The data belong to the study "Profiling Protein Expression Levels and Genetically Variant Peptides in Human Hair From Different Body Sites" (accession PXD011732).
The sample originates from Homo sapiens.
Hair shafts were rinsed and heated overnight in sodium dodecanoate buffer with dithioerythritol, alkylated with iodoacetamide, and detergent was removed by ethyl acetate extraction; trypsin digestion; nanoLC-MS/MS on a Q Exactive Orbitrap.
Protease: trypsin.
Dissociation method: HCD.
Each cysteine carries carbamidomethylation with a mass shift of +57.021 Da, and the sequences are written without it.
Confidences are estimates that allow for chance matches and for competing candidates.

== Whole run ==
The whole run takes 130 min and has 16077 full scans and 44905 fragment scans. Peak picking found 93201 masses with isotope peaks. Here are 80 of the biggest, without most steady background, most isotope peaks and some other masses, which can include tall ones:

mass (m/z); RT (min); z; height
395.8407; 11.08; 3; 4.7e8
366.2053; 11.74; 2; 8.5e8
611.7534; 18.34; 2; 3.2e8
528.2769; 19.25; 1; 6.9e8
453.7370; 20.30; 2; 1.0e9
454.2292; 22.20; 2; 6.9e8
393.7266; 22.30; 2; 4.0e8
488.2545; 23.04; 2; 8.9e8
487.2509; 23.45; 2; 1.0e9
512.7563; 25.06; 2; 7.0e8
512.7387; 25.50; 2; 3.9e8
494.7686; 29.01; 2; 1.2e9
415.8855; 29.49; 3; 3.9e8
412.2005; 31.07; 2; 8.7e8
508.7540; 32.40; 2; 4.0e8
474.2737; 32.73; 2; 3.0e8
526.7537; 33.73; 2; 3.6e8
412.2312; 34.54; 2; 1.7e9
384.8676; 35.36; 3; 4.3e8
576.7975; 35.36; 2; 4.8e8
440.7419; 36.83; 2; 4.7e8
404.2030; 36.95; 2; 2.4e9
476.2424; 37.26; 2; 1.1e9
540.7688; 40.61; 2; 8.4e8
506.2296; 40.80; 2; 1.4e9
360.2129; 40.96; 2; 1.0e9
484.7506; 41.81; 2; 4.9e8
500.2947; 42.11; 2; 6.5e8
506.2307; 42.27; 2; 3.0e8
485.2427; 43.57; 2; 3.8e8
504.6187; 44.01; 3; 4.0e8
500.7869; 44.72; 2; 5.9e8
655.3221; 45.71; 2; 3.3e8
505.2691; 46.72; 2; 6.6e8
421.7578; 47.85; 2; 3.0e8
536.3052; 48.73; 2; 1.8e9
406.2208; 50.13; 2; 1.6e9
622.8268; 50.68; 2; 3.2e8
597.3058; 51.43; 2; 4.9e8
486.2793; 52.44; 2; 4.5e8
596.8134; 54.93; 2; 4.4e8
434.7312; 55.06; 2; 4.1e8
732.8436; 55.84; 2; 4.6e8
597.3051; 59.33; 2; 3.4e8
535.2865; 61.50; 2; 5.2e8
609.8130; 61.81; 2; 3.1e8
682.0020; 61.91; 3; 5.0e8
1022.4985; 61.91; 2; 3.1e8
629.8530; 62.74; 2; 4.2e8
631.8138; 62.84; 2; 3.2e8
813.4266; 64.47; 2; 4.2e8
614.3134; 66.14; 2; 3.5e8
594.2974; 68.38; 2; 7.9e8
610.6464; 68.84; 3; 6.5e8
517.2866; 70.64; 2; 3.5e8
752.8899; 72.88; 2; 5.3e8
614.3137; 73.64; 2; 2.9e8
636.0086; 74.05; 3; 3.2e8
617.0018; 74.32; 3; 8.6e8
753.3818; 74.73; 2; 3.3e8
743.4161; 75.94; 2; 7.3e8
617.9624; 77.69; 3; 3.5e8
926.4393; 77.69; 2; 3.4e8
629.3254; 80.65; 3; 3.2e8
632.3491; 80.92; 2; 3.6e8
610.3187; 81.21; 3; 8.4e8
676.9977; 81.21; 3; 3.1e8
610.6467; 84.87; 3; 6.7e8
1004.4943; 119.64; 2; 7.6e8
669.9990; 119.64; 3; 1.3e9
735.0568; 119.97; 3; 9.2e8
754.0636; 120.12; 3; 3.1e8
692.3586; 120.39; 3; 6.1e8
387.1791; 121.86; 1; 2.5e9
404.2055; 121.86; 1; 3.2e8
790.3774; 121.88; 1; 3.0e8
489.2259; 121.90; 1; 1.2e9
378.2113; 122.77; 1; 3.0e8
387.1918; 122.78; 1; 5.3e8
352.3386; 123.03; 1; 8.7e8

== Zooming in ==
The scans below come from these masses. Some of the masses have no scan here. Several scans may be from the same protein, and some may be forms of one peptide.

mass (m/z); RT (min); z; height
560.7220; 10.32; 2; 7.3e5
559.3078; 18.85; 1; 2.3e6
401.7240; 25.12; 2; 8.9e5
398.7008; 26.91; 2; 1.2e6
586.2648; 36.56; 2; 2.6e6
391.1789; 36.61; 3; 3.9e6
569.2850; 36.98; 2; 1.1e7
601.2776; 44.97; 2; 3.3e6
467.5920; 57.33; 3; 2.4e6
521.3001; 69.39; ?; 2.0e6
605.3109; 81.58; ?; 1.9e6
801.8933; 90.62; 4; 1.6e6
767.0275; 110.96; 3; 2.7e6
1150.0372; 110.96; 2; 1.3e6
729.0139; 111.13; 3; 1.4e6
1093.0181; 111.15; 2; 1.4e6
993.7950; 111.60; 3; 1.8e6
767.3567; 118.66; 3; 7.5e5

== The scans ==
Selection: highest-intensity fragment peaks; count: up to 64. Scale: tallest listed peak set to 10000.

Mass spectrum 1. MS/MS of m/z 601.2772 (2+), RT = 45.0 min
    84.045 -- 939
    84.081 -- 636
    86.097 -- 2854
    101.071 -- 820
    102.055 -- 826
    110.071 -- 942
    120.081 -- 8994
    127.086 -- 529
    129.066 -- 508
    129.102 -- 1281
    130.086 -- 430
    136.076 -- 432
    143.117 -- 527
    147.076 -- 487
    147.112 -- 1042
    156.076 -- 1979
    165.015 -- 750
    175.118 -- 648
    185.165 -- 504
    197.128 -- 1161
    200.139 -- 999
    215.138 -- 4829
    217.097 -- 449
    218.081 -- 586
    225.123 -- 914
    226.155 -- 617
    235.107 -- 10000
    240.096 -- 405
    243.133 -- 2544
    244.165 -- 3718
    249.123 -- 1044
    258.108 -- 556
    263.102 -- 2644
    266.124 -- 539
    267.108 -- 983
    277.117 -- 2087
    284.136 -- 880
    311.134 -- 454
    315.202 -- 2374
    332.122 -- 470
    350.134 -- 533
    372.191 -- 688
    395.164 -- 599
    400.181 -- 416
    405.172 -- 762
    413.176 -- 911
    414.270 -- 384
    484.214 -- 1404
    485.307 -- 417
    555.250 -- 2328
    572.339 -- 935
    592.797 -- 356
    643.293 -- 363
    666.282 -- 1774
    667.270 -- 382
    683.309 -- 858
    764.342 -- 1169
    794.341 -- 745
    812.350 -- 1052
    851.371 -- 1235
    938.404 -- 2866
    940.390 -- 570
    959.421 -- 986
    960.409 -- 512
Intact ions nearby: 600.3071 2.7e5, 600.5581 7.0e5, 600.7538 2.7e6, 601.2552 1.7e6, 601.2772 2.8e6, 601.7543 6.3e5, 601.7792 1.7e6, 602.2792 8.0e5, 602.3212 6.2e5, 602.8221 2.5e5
Candidates, best first:
1. ELFEQAAEQH 99%
Marked peaks: immonium E-H2O at 84.045, immonium L/I at 86.097, immonium Q at 101.071, a1+ at 102.055, immonium H at 110.071, immonium F at 120.081, y1+ at 156.076, a2+ at 215.138, b2-H2O+ at 225.123, int EQ-H2O at 240.096, b2+ at 243.133, int FE-CO at 249.123, int EQ at 258.108, y2-H2O+ at 266.124, y2-NH3+ at 267.108, int FE at 277.117, y2+ at 284.136, b3-H2O+ at 372.191, y3-H2O+ at 395.164, int EQAA at 400.181, y3+ at 413.176, y4+ at 484.214, y5+ at 555.250, y6-NH3+ at 666.282, y6+ at 683.309, y7-H2O+ at 794.341, y7+ at 812.350, y8+ at 959.421

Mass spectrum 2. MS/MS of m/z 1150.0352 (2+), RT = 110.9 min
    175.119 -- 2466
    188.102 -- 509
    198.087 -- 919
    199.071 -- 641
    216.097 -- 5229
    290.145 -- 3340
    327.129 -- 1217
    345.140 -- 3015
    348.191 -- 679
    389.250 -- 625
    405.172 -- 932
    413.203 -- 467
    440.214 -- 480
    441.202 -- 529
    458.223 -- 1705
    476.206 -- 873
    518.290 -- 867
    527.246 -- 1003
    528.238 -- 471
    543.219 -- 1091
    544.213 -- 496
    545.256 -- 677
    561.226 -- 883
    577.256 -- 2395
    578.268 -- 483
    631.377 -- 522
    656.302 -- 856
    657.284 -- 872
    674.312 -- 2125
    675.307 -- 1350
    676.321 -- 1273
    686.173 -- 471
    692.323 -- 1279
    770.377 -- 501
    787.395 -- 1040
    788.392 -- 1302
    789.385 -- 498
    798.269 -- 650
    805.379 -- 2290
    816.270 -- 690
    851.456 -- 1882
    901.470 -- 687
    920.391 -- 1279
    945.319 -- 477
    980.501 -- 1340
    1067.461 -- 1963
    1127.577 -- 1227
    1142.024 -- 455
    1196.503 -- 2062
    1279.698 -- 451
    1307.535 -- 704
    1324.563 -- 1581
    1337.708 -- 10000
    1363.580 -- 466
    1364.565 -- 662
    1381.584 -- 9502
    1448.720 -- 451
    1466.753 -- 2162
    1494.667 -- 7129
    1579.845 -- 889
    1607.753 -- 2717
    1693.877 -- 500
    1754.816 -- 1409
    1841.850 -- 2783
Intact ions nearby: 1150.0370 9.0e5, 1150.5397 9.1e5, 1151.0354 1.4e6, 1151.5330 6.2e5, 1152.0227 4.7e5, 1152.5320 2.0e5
Candidates, best first:
1. NTEISFILGQEFDEVTADDR 99%
Marked peaks: y1+ at 175.119, a2+ at 188.102, b2-H2O+ at 198.087, b2-NH3+ at 199.071, b2+ at 216.097, y2+ at 290.145, b3-H2O+ at 327.129, b3+ at 345.140, int ISF at 348.191, y3+ at 405.172, b4-H2O+ at 440.214, b4+ at 458.223, y4+ at 476.206, b5-H2O+ at 527.246, b5+ at 545.256, y5+ at 577.256, b6-H2O+ at 674.312, y6+ at 676.321, b6+ at 692.323, b7-H2O+ at 787.395, b8-NH3+ at 901.470, y8+ at 920.391, y9+ at 1067.461, y10+ at 1196.503, y11-NH3+ at 1307.535, y11+ at 1324.563, y12-H2O+ at 1363.580, y12-NH3+ at 1364.565, y12+ at 1381.584, y13+ at 1494.667, y14+ at 1607.753, y15+ at 1754.816, y16+ at 1841.850

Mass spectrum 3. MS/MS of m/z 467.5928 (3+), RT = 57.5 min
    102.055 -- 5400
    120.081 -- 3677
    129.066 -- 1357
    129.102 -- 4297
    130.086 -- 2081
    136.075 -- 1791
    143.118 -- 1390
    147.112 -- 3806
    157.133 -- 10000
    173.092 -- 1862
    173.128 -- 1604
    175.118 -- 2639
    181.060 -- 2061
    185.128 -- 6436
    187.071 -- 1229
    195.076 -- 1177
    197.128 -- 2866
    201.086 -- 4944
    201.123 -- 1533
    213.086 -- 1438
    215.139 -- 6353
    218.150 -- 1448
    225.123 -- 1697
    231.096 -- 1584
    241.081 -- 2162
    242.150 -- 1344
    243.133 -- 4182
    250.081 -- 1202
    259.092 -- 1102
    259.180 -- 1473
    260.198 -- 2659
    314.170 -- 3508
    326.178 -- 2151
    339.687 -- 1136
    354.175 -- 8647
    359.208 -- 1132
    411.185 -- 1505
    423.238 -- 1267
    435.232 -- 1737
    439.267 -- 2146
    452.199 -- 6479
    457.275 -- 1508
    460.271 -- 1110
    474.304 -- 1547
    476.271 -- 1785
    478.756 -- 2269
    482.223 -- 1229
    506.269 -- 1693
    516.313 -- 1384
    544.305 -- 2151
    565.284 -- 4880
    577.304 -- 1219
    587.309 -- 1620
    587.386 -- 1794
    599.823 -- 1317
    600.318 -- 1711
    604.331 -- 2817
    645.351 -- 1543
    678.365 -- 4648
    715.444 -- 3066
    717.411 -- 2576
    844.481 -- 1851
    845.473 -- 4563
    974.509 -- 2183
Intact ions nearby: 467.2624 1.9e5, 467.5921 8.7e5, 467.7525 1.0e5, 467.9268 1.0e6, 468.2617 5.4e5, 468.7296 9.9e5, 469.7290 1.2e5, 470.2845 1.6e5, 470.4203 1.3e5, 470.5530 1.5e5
Candidates, best first: unknown

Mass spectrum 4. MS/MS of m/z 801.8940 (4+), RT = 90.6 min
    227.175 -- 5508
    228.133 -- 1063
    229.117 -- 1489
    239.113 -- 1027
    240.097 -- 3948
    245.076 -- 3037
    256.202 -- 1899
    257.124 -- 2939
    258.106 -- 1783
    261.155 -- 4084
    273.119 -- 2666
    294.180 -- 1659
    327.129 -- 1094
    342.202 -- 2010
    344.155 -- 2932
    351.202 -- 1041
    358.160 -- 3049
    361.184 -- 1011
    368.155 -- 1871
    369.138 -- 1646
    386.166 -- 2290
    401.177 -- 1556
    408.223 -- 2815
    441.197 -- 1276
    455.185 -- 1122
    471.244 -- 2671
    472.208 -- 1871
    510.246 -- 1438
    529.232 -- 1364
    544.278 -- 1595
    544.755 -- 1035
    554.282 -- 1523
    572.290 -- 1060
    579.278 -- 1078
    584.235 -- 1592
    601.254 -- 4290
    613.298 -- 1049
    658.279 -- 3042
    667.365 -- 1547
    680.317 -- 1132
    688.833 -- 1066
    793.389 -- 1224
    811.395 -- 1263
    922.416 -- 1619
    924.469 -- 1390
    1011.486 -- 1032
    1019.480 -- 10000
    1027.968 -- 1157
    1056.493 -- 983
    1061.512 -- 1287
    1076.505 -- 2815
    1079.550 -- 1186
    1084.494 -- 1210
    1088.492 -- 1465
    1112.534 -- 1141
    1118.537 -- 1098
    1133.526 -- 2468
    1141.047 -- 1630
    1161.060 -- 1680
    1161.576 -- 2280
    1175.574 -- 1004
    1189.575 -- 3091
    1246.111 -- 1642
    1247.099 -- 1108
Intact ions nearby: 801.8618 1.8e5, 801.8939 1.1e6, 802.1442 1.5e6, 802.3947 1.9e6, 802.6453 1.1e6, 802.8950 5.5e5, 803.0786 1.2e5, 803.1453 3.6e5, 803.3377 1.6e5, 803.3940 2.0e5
Candidates, best first: unassigned

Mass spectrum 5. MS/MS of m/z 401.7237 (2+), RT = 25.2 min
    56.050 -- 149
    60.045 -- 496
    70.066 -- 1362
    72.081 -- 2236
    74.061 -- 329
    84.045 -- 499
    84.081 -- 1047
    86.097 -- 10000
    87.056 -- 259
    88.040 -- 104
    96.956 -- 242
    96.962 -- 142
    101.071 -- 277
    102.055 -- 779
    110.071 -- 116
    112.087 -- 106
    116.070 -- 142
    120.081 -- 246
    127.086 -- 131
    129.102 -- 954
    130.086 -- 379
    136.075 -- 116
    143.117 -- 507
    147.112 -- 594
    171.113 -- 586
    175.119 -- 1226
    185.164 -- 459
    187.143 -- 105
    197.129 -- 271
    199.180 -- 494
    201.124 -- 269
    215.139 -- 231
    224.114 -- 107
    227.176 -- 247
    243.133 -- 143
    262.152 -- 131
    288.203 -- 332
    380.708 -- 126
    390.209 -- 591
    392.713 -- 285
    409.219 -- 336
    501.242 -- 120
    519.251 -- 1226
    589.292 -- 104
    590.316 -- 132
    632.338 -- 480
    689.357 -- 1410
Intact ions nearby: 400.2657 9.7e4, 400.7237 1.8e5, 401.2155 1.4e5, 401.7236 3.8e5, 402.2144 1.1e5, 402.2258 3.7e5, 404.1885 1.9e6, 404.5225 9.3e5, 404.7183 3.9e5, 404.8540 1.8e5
Candidates, best first:
1. LGIEQSR 99%
Marked peaks: immonium S at 60.045, immonium E-H2O at 84.045, immonium L/I at 86.097, immonium Q at 101.071, immonium E at 102.055, immonium R-NH3 at 112.087, a2+ at 143.117, b2+ at 171.113, y1+ at 175.119, int IE-CO at 215.139, int IE at 243.133, y2+ at 262.152, y3+ at 390.209, y4-H2O+ at 501.242, y4+ at 519.251, y5+ at 632.338, y6+ at 689.357

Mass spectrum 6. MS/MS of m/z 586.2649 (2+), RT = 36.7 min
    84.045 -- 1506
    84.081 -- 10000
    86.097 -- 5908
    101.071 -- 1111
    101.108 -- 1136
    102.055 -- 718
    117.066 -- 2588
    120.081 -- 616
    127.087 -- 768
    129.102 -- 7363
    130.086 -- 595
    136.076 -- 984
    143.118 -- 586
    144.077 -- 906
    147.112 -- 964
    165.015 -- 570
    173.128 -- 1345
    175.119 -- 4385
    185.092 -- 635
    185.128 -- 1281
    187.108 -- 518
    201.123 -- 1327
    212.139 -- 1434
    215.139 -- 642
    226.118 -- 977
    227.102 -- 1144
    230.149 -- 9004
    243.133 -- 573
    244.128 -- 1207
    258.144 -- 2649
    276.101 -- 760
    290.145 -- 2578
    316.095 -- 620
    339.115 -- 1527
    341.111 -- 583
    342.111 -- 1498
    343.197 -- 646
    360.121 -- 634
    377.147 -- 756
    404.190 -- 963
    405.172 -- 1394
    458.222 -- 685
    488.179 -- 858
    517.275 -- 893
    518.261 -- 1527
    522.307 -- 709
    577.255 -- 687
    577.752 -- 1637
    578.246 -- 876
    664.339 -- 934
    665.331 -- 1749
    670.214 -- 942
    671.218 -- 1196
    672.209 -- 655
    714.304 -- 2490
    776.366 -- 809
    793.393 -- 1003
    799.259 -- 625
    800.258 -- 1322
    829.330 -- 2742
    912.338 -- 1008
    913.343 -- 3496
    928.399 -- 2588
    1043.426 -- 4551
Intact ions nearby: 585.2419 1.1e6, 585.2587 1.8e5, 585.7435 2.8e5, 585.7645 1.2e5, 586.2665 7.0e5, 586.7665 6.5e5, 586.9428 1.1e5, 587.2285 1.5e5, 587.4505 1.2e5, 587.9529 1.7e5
Candidates, best first:
1. KDVDAAYM(+15.99)N(+0.98)K 95%
Marked peaks: immonium K-NH3 at 84.081, a1+ at 101.108, y1-H2O+ at 129.102, y1-NH3+ at 130.086, immonium Y at 136.076, y1+ at 147.112, b2-H2O+ at 226.118, b2-NH3+ at 227.102, b2+ at 244.128, b3+ at 343.197, b4+ at 458.222, precursor-H2O++ at 577.255, precursor-NH3++ at 577.752, y6+ at 714.304, y7+ at 829.330, y8+ at 928.399, y9+ at 1043.426

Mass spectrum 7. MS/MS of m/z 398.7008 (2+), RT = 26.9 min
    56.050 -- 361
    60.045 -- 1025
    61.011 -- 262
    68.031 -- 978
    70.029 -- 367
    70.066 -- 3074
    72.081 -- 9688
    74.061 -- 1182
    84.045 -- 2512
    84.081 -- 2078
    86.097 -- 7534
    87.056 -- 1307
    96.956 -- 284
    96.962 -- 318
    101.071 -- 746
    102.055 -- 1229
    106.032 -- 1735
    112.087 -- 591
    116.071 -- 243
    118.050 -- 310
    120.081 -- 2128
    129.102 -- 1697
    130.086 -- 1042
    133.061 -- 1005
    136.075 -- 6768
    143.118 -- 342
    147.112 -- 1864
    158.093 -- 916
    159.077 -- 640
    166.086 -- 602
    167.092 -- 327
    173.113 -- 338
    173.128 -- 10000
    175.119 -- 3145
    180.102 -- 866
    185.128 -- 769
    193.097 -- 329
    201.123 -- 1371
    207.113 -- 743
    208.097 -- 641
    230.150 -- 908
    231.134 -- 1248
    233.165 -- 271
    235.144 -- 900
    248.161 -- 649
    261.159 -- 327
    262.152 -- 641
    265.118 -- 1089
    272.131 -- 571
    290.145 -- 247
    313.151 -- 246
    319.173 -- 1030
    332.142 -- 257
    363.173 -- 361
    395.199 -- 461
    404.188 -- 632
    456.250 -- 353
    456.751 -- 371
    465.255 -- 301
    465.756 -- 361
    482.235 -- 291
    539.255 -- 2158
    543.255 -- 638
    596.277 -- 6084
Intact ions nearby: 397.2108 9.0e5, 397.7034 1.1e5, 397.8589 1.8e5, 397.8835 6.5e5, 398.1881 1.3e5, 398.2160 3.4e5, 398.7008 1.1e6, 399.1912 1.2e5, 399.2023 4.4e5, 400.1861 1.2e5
Candidates, best first:
1. ISGGYGSR 99%
Marked peaks: immonium S at 60.045, immonium L/I at 86.097, immonium R-NH3 at 112.087, immonium Y at 136.075, y1-NH3+ at 158.093, a2+ at 173.128, y1+ at 175.119, b2+ at 201.123, a3+ at 230.150, y2+ at 262.152, y3+ at 319.173, y4+ at 482.235, y5+ at 539.255, y6+ at 596.277

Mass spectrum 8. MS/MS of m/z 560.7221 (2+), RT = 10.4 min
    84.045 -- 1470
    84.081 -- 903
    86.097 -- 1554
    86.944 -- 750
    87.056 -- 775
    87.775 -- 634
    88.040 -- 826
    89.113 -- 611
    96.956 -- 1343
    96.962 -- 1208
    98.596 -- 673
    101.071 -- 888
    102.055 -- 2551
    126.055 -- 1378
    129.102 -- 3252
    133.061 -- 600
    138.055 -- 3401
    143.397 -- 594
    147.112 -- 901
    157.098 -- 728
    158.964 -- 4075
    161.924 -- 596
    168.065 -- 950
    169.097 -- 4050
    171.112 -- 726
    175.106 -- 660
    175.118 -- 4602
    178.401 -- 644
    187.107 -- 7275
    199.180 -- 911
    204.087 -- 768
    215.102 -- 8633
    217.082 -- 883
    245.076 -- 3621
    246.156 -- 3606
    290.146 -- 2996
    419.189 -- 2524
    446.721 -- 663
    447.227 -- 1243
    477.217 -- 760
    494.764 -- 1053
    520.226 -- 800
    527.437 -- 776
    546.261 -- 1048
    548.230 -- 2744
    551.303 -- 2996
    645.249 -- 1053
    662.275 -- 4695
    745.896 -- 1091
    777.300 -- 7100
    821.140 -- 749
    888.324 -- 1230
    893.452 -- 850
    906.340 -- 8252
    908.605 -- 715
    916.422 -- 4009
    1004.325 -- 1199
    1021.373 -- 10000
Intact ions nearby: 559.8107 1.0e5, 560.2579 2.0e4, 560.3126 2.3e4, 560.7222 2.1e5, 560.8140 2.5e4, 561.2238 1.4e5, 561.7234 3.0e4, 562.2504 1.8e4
Candidates, best first:
1. VDEDNEEDR 99%
Marked peaks: immonium E-H2O at 84.045, immonium N at 87.056, immonium D at 88.040, immonium E at 102.055, y1+ at 175.118, a2+ at 187.107, b2+ at 215.102, int DE-CO at 217.082, int DE at 245.076, y2+ at 290.146, y3+ at 419.189, y4+ at 548.230, y5-NH3+ at 645.249, y5+ at 662.275, y6+ at 777.300, y7-H2O+ at 888.324, y7+ at 906.340, y8+ at 1021.373

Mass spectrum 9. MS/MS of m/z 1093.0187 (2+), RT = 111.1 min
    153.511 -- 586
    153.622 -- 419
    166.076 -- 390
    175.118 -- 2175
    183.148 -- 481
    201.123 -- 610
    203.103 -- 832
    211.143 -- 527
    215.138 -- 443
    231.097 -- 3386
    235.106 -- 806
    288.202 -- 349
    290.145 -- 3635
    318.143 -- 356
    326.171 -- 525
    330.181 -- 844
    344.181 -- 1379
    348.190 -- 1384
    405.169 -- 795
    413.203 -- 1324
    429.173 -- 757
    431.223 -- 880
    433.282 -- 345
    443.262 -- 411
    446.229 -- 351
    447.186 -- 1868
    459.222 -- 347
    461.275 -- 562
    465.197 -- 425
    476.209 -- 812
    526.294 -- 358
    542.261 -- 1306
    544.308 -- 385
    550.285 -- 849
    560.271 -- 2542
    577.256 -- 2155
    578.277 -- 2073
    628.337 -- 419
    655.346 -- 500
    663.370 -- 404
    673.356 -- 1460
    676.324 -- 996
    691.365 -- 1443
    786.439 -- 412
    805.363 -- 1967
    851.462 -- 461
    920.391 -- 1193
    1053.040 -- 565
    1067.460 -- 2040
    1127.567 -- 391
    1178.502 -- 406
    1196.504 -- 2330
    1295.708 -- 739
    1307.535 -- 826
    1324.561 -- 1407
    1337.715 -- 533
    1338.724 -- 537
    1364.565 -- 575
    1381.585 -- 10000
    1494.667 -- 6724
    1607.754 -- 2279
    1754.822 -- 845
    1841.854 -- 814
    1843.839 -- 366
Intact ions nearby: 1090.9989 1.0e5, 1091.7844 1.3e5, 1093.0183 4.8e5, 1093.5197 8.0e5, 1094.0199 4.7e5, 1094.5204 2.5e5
Relative to scan 2, the neutral mass is about 114.03 Da lighter. Shared peaks include scan 2's y9+, y10+, y11+, y12+, y13+, y14+, y15+ and y16+. Shifted by that mass: that scan's b4+ to 344.181 (b3+ here), b6+ to 578.277 (b5+ here).
Candidates, best first:
1. TEISFILGQEFDEVTADDR 99%
Marked peaks: y1+ at 175.118, int IS at 201.123, a2+ at 203.103, b2+ at 231.097, int SF at 235.106, y2+ at 290.145, b3-H2O+ at 326.171, int ISF-H2O at 330.181, b3+ at 344.181, int ISF at 348.190, y3+ at 405.169, b4-H2O+ at 413.203, int ISFI at 461.275, y4+ at 476.209, a5+ at 550.285, b5-H2O+ at 560.271, y5+ at 577.256, b5+ at 578.277, a6+ at 663.370, b6-H2O+ at 673.356, y6+ at 676.324, b6+ at 691.365, b7-H2O+ at 786.439, y7+ at 805.363, y8+ at 920.391, y9+ at 1067.460, y10-H2O+ at 1178.502, y10+ at 1196.504, y11-NH3+ at 1307.535, y11+ at 1324.561, y12-NH3+ at 1364.565, y12+ at 1381.585, y13+ at 1494.667, y14+ at 1607.754, y15+ at 1754.822, y16+ at 1841.854

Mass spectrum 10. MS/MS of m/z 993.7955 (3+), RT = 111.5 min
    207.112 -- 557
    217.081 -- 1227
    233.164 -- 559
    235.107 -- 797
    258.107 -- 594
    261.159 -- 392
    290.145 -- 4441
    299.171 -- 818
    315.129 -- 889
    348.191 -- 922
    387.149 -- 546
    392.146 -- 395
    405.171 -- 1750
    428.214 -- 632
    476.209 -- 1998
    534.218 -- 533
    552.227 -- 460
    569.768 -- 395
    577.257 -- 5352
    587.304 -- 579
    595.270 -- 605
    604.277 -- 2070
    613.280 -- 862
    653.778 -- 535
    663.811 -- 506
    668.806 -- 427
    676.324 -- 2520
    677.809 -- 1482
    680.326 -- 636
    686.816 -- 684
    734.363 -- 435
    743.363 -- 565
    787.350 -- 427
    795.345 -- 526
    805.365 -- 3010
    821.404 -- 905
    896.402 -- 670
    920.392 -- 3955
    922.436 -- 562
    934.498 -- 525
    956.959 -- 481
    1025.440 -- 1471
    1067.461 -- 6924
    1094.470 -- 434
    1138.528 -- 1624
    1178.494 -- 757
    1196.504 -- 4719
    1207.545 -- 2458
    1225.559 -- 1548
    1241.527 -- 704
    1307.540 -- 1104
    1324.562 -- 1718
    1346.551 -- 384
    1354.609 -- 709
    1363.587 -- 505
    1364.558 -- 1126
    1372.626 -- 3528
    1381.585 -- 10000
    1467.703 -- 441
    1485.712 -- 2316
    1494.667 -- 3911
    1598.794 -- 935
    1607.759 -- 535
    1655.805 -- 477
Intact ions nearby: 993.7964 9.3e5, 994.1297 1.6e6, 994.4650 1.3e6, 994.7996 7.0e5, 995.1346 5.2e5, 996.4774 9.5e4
Against scan 2, this peptide measures about 680.31 Da heavier. Shared peaks include scan 2's y6+, y8+, y9+, y10+, y11+, y12+, y13+ and y14+. Moved by the same mass: scan 2's b2+ to 896.402 (b8+ here), b3+ to 1025.440 (b9+ here), b4+ to 1138.528 (b10+ here), b5+ to 1225.559 (b11+ here), b6+ to 1372.626 (b12+ here).
Candidates, best first:
1. SESTFKN(+0.98)TEISFILGQEFDEVTADDR 99%
Marked peaks: int SF-CO at 207.112, b2+ at 217.081, int FI-CO at 233.164, int SF at 235.107, int QE at 258.107, int FI at 261.159, y2+ at 290.145, int LGQ at 299.171, int GQE at 315.129, int ISF at 348.191, b4-H2O+ at 387.149, int EFD at 392.146, y3+ at 405.171, int LGQE at 428.214, y4+ at 476.209, b5-H2O+ at 534.218, b5+ at 552.227, b10++ at 569.768, y5+ at 577.257, b11-H2O++ at 604.277, b11++ at 613.280, y11-H2O++ at 653.778, y6+ at 676.324, b12-H2O++ at 677.809, b6+ at 680.326, b12++ at 686.816, b13++ at 743.363, y7-H2O+ at 787.350, b7+ at 795.345, y7+ at 805.365, b8+ at 896.402, y8+ at 920.392, b17++ at 956.959, b9+ at 1025.440, y9+ at 1067.461, b10+ at 1138.528, y10-H2O+ at 1178.494, y10+ at 1196.504, b11-H2O+ at 1207.545, b11+ at 1225.559, y11-NH3+ at 1307.540, y11+ at 1324.562, b12-H2O+ at 1354.609, y12-H2O+ at 1363.587, y12-NH3+ at 1364.558, b12+ at 1372.626, y12+ at 1381.585, b13-H2O+ at 1467.703, b13+ at 1485.712, y13+ at 1494.667, b14+ at 1598.794, y14+ at 1607.759, b15+ at 1655.805

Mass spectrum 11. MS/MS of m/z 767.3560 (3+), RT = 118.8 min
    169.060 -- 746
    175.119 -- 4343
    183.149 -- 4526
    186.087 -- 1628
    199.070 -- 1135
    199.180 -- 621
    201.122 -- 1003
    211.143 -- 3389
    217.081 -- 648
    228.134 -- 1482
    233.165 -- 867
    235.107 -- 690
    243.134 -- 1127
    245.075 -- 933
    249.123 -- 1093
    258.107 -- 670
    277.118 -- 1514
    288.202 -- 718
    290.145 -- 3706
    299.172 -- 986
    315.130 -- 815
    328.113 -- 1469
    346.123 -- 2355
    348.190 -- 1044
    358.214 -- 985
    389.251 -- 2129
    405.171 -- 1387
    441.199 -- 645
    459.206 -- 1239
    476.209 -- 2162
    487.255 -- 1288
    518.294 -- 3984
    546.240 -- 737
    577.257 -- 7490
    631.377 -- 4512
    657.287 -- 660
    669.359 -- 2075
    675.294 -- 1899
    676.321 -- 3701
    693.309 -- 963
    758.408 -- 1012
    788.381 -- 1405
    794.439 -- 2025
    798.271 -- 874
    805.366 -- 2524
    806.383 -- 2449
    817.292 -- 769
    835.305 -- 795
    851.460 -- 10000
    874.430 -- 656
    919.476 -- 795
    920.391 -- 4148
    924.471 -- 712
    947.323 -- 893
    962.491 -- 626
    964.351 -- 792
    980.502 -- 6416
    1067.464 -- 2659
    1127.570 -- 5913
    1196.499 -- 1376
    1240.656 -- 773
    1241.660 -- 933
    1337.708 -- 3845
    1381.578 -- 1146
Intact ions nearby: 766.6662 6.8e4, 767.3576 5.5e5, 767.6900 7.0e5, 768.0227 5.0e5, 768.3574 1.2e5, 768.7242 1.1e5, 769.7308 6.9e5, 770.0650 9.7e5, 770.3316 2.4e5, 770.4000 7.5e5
Against scan 2, the neutral mass is about 0.99 Da heavier. Shared peaks include scan 2's y3+, y4+, y5+, y6+, y8+, y9+, y10+ and y12+. Shifted by that mass: that scan's b2+ to 217.081, b3+ to 346.123, b4+ to 459.206, b5+ to 546.240, b6+ to 693.309.
Candidates, best first:
1. N(+0.98)TEISFILGQEFDEVTADDR 98%
Marked peaks: y1+ at 175.119, b2-H2O+ at 199.070, b2+ at 217.081, y2+ at 290.145, int LGQ at 299.172, int GQE at 315.130, b3-H2O+ at 328.113, b3+ at 346.123, int ISF at 348.190, y3+ at 405.171, b4-H2O+ at 441.199, b4+ at 459.206, y4+ at 476.209, b5+ at 546.240, y5+ at 577.257, b6-H2O+ at 675.294, y6+ at 676.321, b6+ at 693.309, b7-H2O+ at 788.381, y7+ at 805.366, b7+ at 806.383, b8+ at 919.476, y8+ at 920.391, y9+ at 1067.464, y10+ at 1196.499, y12+ at 1381.578

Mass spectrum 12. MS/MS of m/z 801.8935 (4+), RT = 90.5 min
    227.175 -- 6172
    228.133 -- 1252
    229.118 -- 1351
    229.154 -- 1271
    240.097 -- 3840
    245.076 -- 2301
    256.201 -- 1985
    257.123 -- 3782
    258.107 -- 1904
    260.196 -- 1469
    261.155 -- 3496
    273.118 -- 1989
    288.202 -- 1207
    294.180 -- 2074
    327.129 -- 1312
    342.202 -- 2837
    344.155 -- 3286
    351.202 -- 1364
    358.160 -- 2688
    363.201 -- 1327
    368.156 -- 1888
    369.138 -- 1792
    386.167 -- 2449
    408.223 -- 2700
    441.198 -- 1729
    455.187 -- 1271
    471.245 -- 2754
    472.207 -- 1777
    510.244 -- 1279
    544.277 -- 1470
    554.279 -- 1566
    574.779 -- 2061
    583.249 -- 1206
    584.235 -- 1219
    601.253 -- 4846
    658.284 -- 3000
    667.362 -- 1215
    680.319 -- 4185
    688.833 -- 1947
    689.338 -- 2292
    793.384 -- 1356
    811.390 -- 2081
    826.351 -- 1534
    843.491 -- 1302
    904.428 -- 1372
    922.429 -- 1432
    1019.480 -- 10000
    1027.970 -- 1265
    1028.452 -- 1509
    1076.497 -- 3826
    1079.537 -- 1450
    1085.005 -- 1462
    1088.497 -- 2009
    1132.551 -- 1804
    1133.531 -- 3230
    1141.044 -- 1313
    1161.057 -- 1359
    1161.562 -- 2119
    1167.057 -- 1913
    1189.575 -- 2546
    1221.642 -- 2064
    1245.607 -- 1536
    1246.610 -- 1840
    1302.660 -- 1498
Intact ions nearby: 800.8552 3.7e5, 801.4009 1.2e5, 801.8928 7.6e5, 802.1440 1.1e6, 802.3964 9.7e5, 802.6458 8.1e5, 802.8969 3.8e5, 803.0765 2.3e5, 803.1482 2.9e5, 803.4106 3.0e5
Candidates, best first: no reliable match

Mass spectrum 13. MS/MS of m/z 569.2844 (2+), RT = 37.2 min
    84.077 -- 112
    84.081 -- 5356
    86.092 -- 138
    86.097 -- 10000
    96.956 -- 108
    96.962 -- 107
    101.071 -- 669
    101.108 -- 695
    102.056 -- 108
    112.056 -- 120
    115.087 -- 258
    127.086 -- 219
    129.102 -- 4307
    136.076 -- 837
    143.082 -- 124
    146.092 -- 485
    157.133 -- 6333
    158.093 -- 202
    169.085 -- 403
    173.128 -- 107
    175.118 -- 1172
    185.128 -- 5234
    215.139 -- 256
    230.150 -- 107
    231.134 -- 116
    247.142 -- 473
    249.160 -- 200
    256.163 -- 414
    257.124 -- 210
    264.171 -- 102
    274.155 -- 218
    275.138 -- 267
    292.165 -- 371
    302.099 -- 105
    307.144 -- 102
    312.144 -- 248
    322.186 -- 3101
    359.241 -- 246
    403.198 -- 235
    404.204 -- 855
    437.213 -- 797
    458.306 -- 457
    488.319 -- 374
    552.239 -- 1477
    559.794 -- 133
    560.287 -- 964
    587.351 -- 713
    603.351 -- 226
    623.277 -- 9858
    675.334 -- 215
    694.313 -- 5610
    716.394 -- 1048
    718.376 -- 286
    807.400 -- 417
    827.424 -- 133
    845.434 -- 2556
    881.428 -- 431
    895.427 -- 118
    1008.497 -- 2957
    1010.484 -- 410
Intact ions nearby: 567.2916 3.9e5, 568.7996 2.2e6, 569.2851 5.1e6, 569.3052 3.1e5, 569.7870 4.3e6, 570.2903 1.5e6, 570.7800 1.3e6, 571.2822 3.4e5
Candidates, best first: no confident match

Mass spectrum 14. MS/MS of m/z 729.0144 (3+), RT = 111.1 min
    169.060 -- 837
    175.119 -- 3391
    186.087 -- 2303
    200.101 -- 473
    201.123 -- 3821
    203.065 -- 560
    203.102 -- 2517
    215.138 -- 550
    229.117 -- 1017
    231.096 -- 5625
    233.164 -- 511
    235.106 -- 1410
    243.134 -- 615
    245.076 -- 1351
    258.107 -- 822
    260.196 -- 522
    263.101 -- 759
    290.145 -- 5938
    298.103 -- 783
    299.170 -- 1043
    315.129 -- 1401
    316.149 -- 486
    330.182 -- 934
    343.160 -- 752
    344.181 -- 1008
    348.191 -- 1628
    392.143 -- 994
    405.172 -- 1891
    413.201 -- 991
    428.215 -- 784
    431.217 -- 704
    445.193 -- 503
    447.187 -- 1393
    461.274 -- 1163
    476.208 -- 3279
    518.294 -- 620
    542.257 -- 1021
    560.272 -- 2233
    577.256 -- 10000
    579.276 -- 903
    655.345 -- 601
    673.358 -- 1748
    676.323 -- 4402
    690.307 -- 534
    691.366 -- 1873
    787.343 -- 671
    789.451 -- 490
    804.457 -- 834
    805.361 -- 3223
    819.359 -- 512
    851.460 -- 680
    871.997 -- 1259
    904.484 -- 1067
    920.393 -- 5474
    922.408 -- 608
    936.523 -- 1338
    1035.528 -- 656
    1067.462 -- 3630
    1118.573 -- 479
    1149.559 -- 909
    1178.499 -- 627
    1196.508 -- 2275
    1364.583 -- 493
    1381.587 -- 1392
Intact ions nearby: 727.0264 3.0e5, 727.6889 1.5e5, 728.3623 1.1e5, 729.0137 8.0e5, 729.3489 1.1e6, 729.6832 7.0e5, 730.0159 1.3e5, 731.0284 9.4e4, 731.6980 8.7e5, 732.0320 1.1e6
The same neutral mass as scan 9, in a different charge state and at about the same time. The peaks in common include that scan's y4+, y5+, y6+, y7+, y8+, y9+, y10+ and y12+.
Candidates, best first:
1. TEISFILGQEFDEVTADDR 99%
Marked peaks: y1+ at 175.119, int GQ at 186.087, int IS at 201.123, a2+ at 203.102, int EI-CO at 215.138, int EV at 229.117, b2+ at 231.096, int SF at 235.106, int EI at 243.134, int DE at 245.076, int QE at 258.107, int FD at 263.101, y2+ at 290.145, int LGQ at 299.170, int GQE at 315.129, int ISF-H2O at 330.182, b3+ at 344.181, int ISF at 348.191, int EFD at 392.143, y3+ at 405.172, b4-H2O+ at 413.201, int LGQE at 428.215, b4+ at 431.217, int DEVT at 445.193, int ISFI at 461.274, y4+ at 476.208, b5-H2O+ at 560.272, y5+ at 577.256, b6-H2O+ at 673.358, y6+ at 676.323, b6+ at 691.366, b7+ at 804.457, y7+ at 805.361, y8+ at 920.393, y9+ at 1067.462, b10+ at 1118.573, y10-H2O+ at 1178.499, y10+ at 1196.508, y12+ at 1381.587

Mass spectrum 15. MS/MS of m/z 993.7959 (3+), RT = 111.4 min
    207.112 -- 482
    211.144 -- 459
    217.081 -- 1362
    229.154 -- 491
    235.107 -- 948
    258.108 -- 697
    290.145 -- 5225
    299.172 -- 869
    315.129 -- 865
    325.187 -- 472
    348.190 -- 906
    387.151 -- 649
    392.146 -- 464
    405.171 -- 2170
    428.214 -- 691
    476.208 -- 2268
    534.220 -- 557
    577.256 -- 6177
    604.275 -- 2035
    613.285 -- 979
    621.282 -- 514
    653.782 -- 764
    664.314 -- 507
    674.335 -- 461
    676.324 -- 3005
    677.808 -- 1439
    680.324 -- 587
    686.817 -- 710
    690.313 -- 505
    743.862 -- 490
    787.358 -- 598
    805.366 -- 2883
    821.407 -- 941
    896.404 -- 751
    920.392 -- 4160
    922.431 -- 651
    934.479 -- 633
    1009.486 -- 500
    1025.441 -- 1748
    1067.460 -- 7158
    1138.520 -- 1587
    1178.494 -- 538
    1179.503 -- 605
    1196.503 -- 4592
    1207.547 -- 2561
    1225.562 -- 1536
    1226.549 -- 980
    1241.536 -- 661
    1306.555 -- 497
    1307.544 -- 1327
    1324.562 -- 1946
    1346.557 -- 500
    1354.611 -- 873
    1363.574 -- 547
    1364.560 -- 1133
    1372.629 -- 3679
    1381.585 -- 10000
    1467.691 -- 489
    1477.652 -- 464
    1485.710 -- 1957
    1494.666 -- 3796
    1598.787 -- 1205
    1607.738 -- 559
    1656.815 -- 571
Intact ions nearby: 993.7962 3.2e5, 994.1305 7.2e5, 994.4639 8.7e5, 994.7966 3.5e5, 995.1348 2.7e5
The same precursor as scan 10 and at about the same time. Shared peaks include scan 10's y7+, y8+, y9+, y10+, y11+, y12+, y13+ and y14+.
Candidates, best first:
1. SESTFKN(+0.98)TEISFILGQEFDEVTADDR 95%
Marked peaks: int SF-CO at 207.112, b2+ at 217.081, int SF at 235.107, int QE at 258.108, y2+ at 290.145, int LGQ at 299.172, int GQE at 315.129, int ISF at 348.190, b4-H2O+ at 387.151, int EFD at 392.146, y3+ at 405.171, int LGQE at 428.214, y4+ at 476.208, b5-H2O+ at 534.220, y5+ at 577.256, b11-H2O++ at 604.275, b11++ at 613.285, y11-H2O++ at 653.782, y6+ at 676.324, b12-H2O++ at 677.808, b6+ at 680.324, b12++ at 686.817, y7-H2O+ at 787.358, y7+ at 805.366, b8+ at 896.404, y8+ at 920.392, b9+ at 1025.441, y9+ at 1067.460, b10+ at 1138.520, y10-H2O+ at 1178.494, y10-H2O+ 13C at 1179.503, y10+ at 1196.503, b11-H2O+ at 1207.547, b11+ at 1225.562, y11-H2O+ at 1306.555, y11-NH3+ at 1307.544, y11+ at 1324.562, b12-H2O+ at 1354.611, y12-H2O+ at 1363.574, y12-NH3+ at 1364.560, b12+ at 1372.629, y12+ at 1381.585, b13-H2O+ at 1467.691, y13-NH3+ at 1477.652, b13+ at 1485.710, y13+ at 1494.666, b14+ at 1598.787, y14+ at 1607.738

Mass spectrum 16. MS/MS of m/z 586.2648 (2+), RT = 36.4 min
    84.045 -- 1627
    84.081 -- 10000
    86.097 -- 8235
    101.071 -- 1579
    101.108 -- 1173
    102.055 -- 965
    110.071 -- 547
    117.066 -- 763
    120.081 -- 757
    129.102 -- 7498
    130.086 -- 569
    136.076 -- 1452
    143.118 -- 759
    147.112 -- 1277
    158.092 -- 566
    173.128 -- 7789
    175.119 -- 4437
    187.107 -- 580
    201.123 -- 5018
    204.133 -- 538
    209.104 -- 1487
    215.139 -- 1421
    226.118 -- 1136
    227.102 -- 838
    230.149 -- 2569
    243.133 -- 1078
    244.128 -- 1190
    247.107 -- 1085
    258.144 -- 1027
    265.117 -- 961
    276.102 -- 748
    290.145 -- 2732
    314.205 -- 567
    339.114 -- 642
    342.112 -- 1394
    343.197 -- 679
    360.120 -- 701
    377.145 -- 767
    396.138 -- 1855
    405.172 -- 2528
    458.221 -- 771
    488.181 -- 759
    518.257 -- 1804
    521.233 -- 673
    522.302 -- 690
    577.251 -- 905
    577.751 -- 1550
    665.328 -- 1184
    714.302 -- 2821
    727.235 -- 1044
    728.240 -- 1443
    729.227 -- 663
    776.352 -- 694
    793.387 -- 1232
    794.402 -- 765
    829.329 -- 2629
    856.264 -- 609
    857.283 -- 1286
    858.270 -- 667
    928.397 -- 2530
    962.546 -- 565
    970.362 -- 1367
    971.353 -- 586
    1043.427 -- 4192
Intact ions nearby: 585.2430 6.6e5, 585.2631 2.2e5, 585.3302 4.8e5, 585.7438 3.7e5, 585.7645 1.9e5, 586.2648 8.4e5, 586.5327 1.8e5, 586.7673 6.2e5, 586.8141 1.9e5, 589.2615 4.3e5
The same precursor as scan 6 and at about the same time. Recurring here: scan 6's b2+, b3+, b4+, y1+, y6+, y7+, y8+ and y9+.
Candidates, best first:
1. KDVDAAYM(+15.99)N(+0.98)K 85%
2. anything else 15%
Marked peaks: immonium K-NH3 at 84.081, a1+ at 101.108, y1-H2O+ at 129.102, y1-NH3+ at 130.086, immonium Y at 136.076, y1+ at 147.112, b2-H2O+ at 226.118, b2-NH3+ at 227.102, b2+ at 244.128, b3+ at 343.197, b4+ at 458.221, precursor-H2O++ at 577.251, precursor-NH3++ at 577.751, y6+ at 714.302, y7+ at 829.329, y8+ at 928.397, y9+ at 1043.427

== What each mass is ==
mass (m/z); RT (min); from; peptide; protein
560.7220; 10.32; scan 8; VDEDNEEDR; CALHM4
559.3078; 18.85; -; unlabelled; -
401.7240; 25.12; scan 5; LGIEQSR; CSNK1A1 (or a close relative)
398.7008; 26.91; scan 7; ISGGYGSR; KRT6A (or a close relative)
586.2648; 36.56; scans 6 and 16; KDVDAAYM(+15.99)N(+0.98)K; KRT6A (or a close relative)
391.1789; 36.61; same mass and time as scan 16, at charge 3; KDVDAAYM(+15.99)N(+0.98)K; KRT6A (or a close relative)
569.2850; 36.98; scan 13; unlabelled; -
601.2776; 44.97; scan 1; ELFEQAAEQH; CALHM4
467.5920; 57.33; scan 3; unlabelled; -
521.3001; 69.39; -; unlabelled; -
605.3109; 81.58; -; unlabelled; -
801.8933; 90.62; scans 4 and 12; unlabelled; -
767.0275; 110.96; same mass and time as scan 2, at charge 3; NTEISFILGQEFDEVTADDR; FABP4
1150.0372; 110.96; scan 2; NTEISFILGQEFDEVTADDR; FABP4
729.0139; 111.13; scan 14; TEISFILGQEFDEVTADDR; FABP4
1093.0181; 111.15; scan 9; TEISFILGQEFDEVTADDR; FABP4
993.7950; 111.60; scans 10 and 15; SESTFKN(+0.98)TEISFILGQEFDEVTADDR; FABP4
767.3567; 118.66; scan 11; N(+0.98)TEISFILGQEFDEVTADDR; FABP4

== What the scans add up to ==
- Scans 1 and 8: 2 peptides of Calcium homeostasis modulator protein 4 (CALHM4, Q5JW98). These scans cover residues 230-239 and 298-306 of its 314 residues.
- Scans 2, 9, 10, 11, 14 and 15: 3 peptides of Fatty acid-binding protein, adipocyte (FABP4, P15090). These scans cover residues 54-79 of its 132 residues.
- Scans 6, 7 and 16: 2 peptides of Keratin, type II cytoskeletal 6A (KRT6A, P02538). These scans cover residues 79-86 and 272-281 of its 564 residues. Each could also come from a close relative.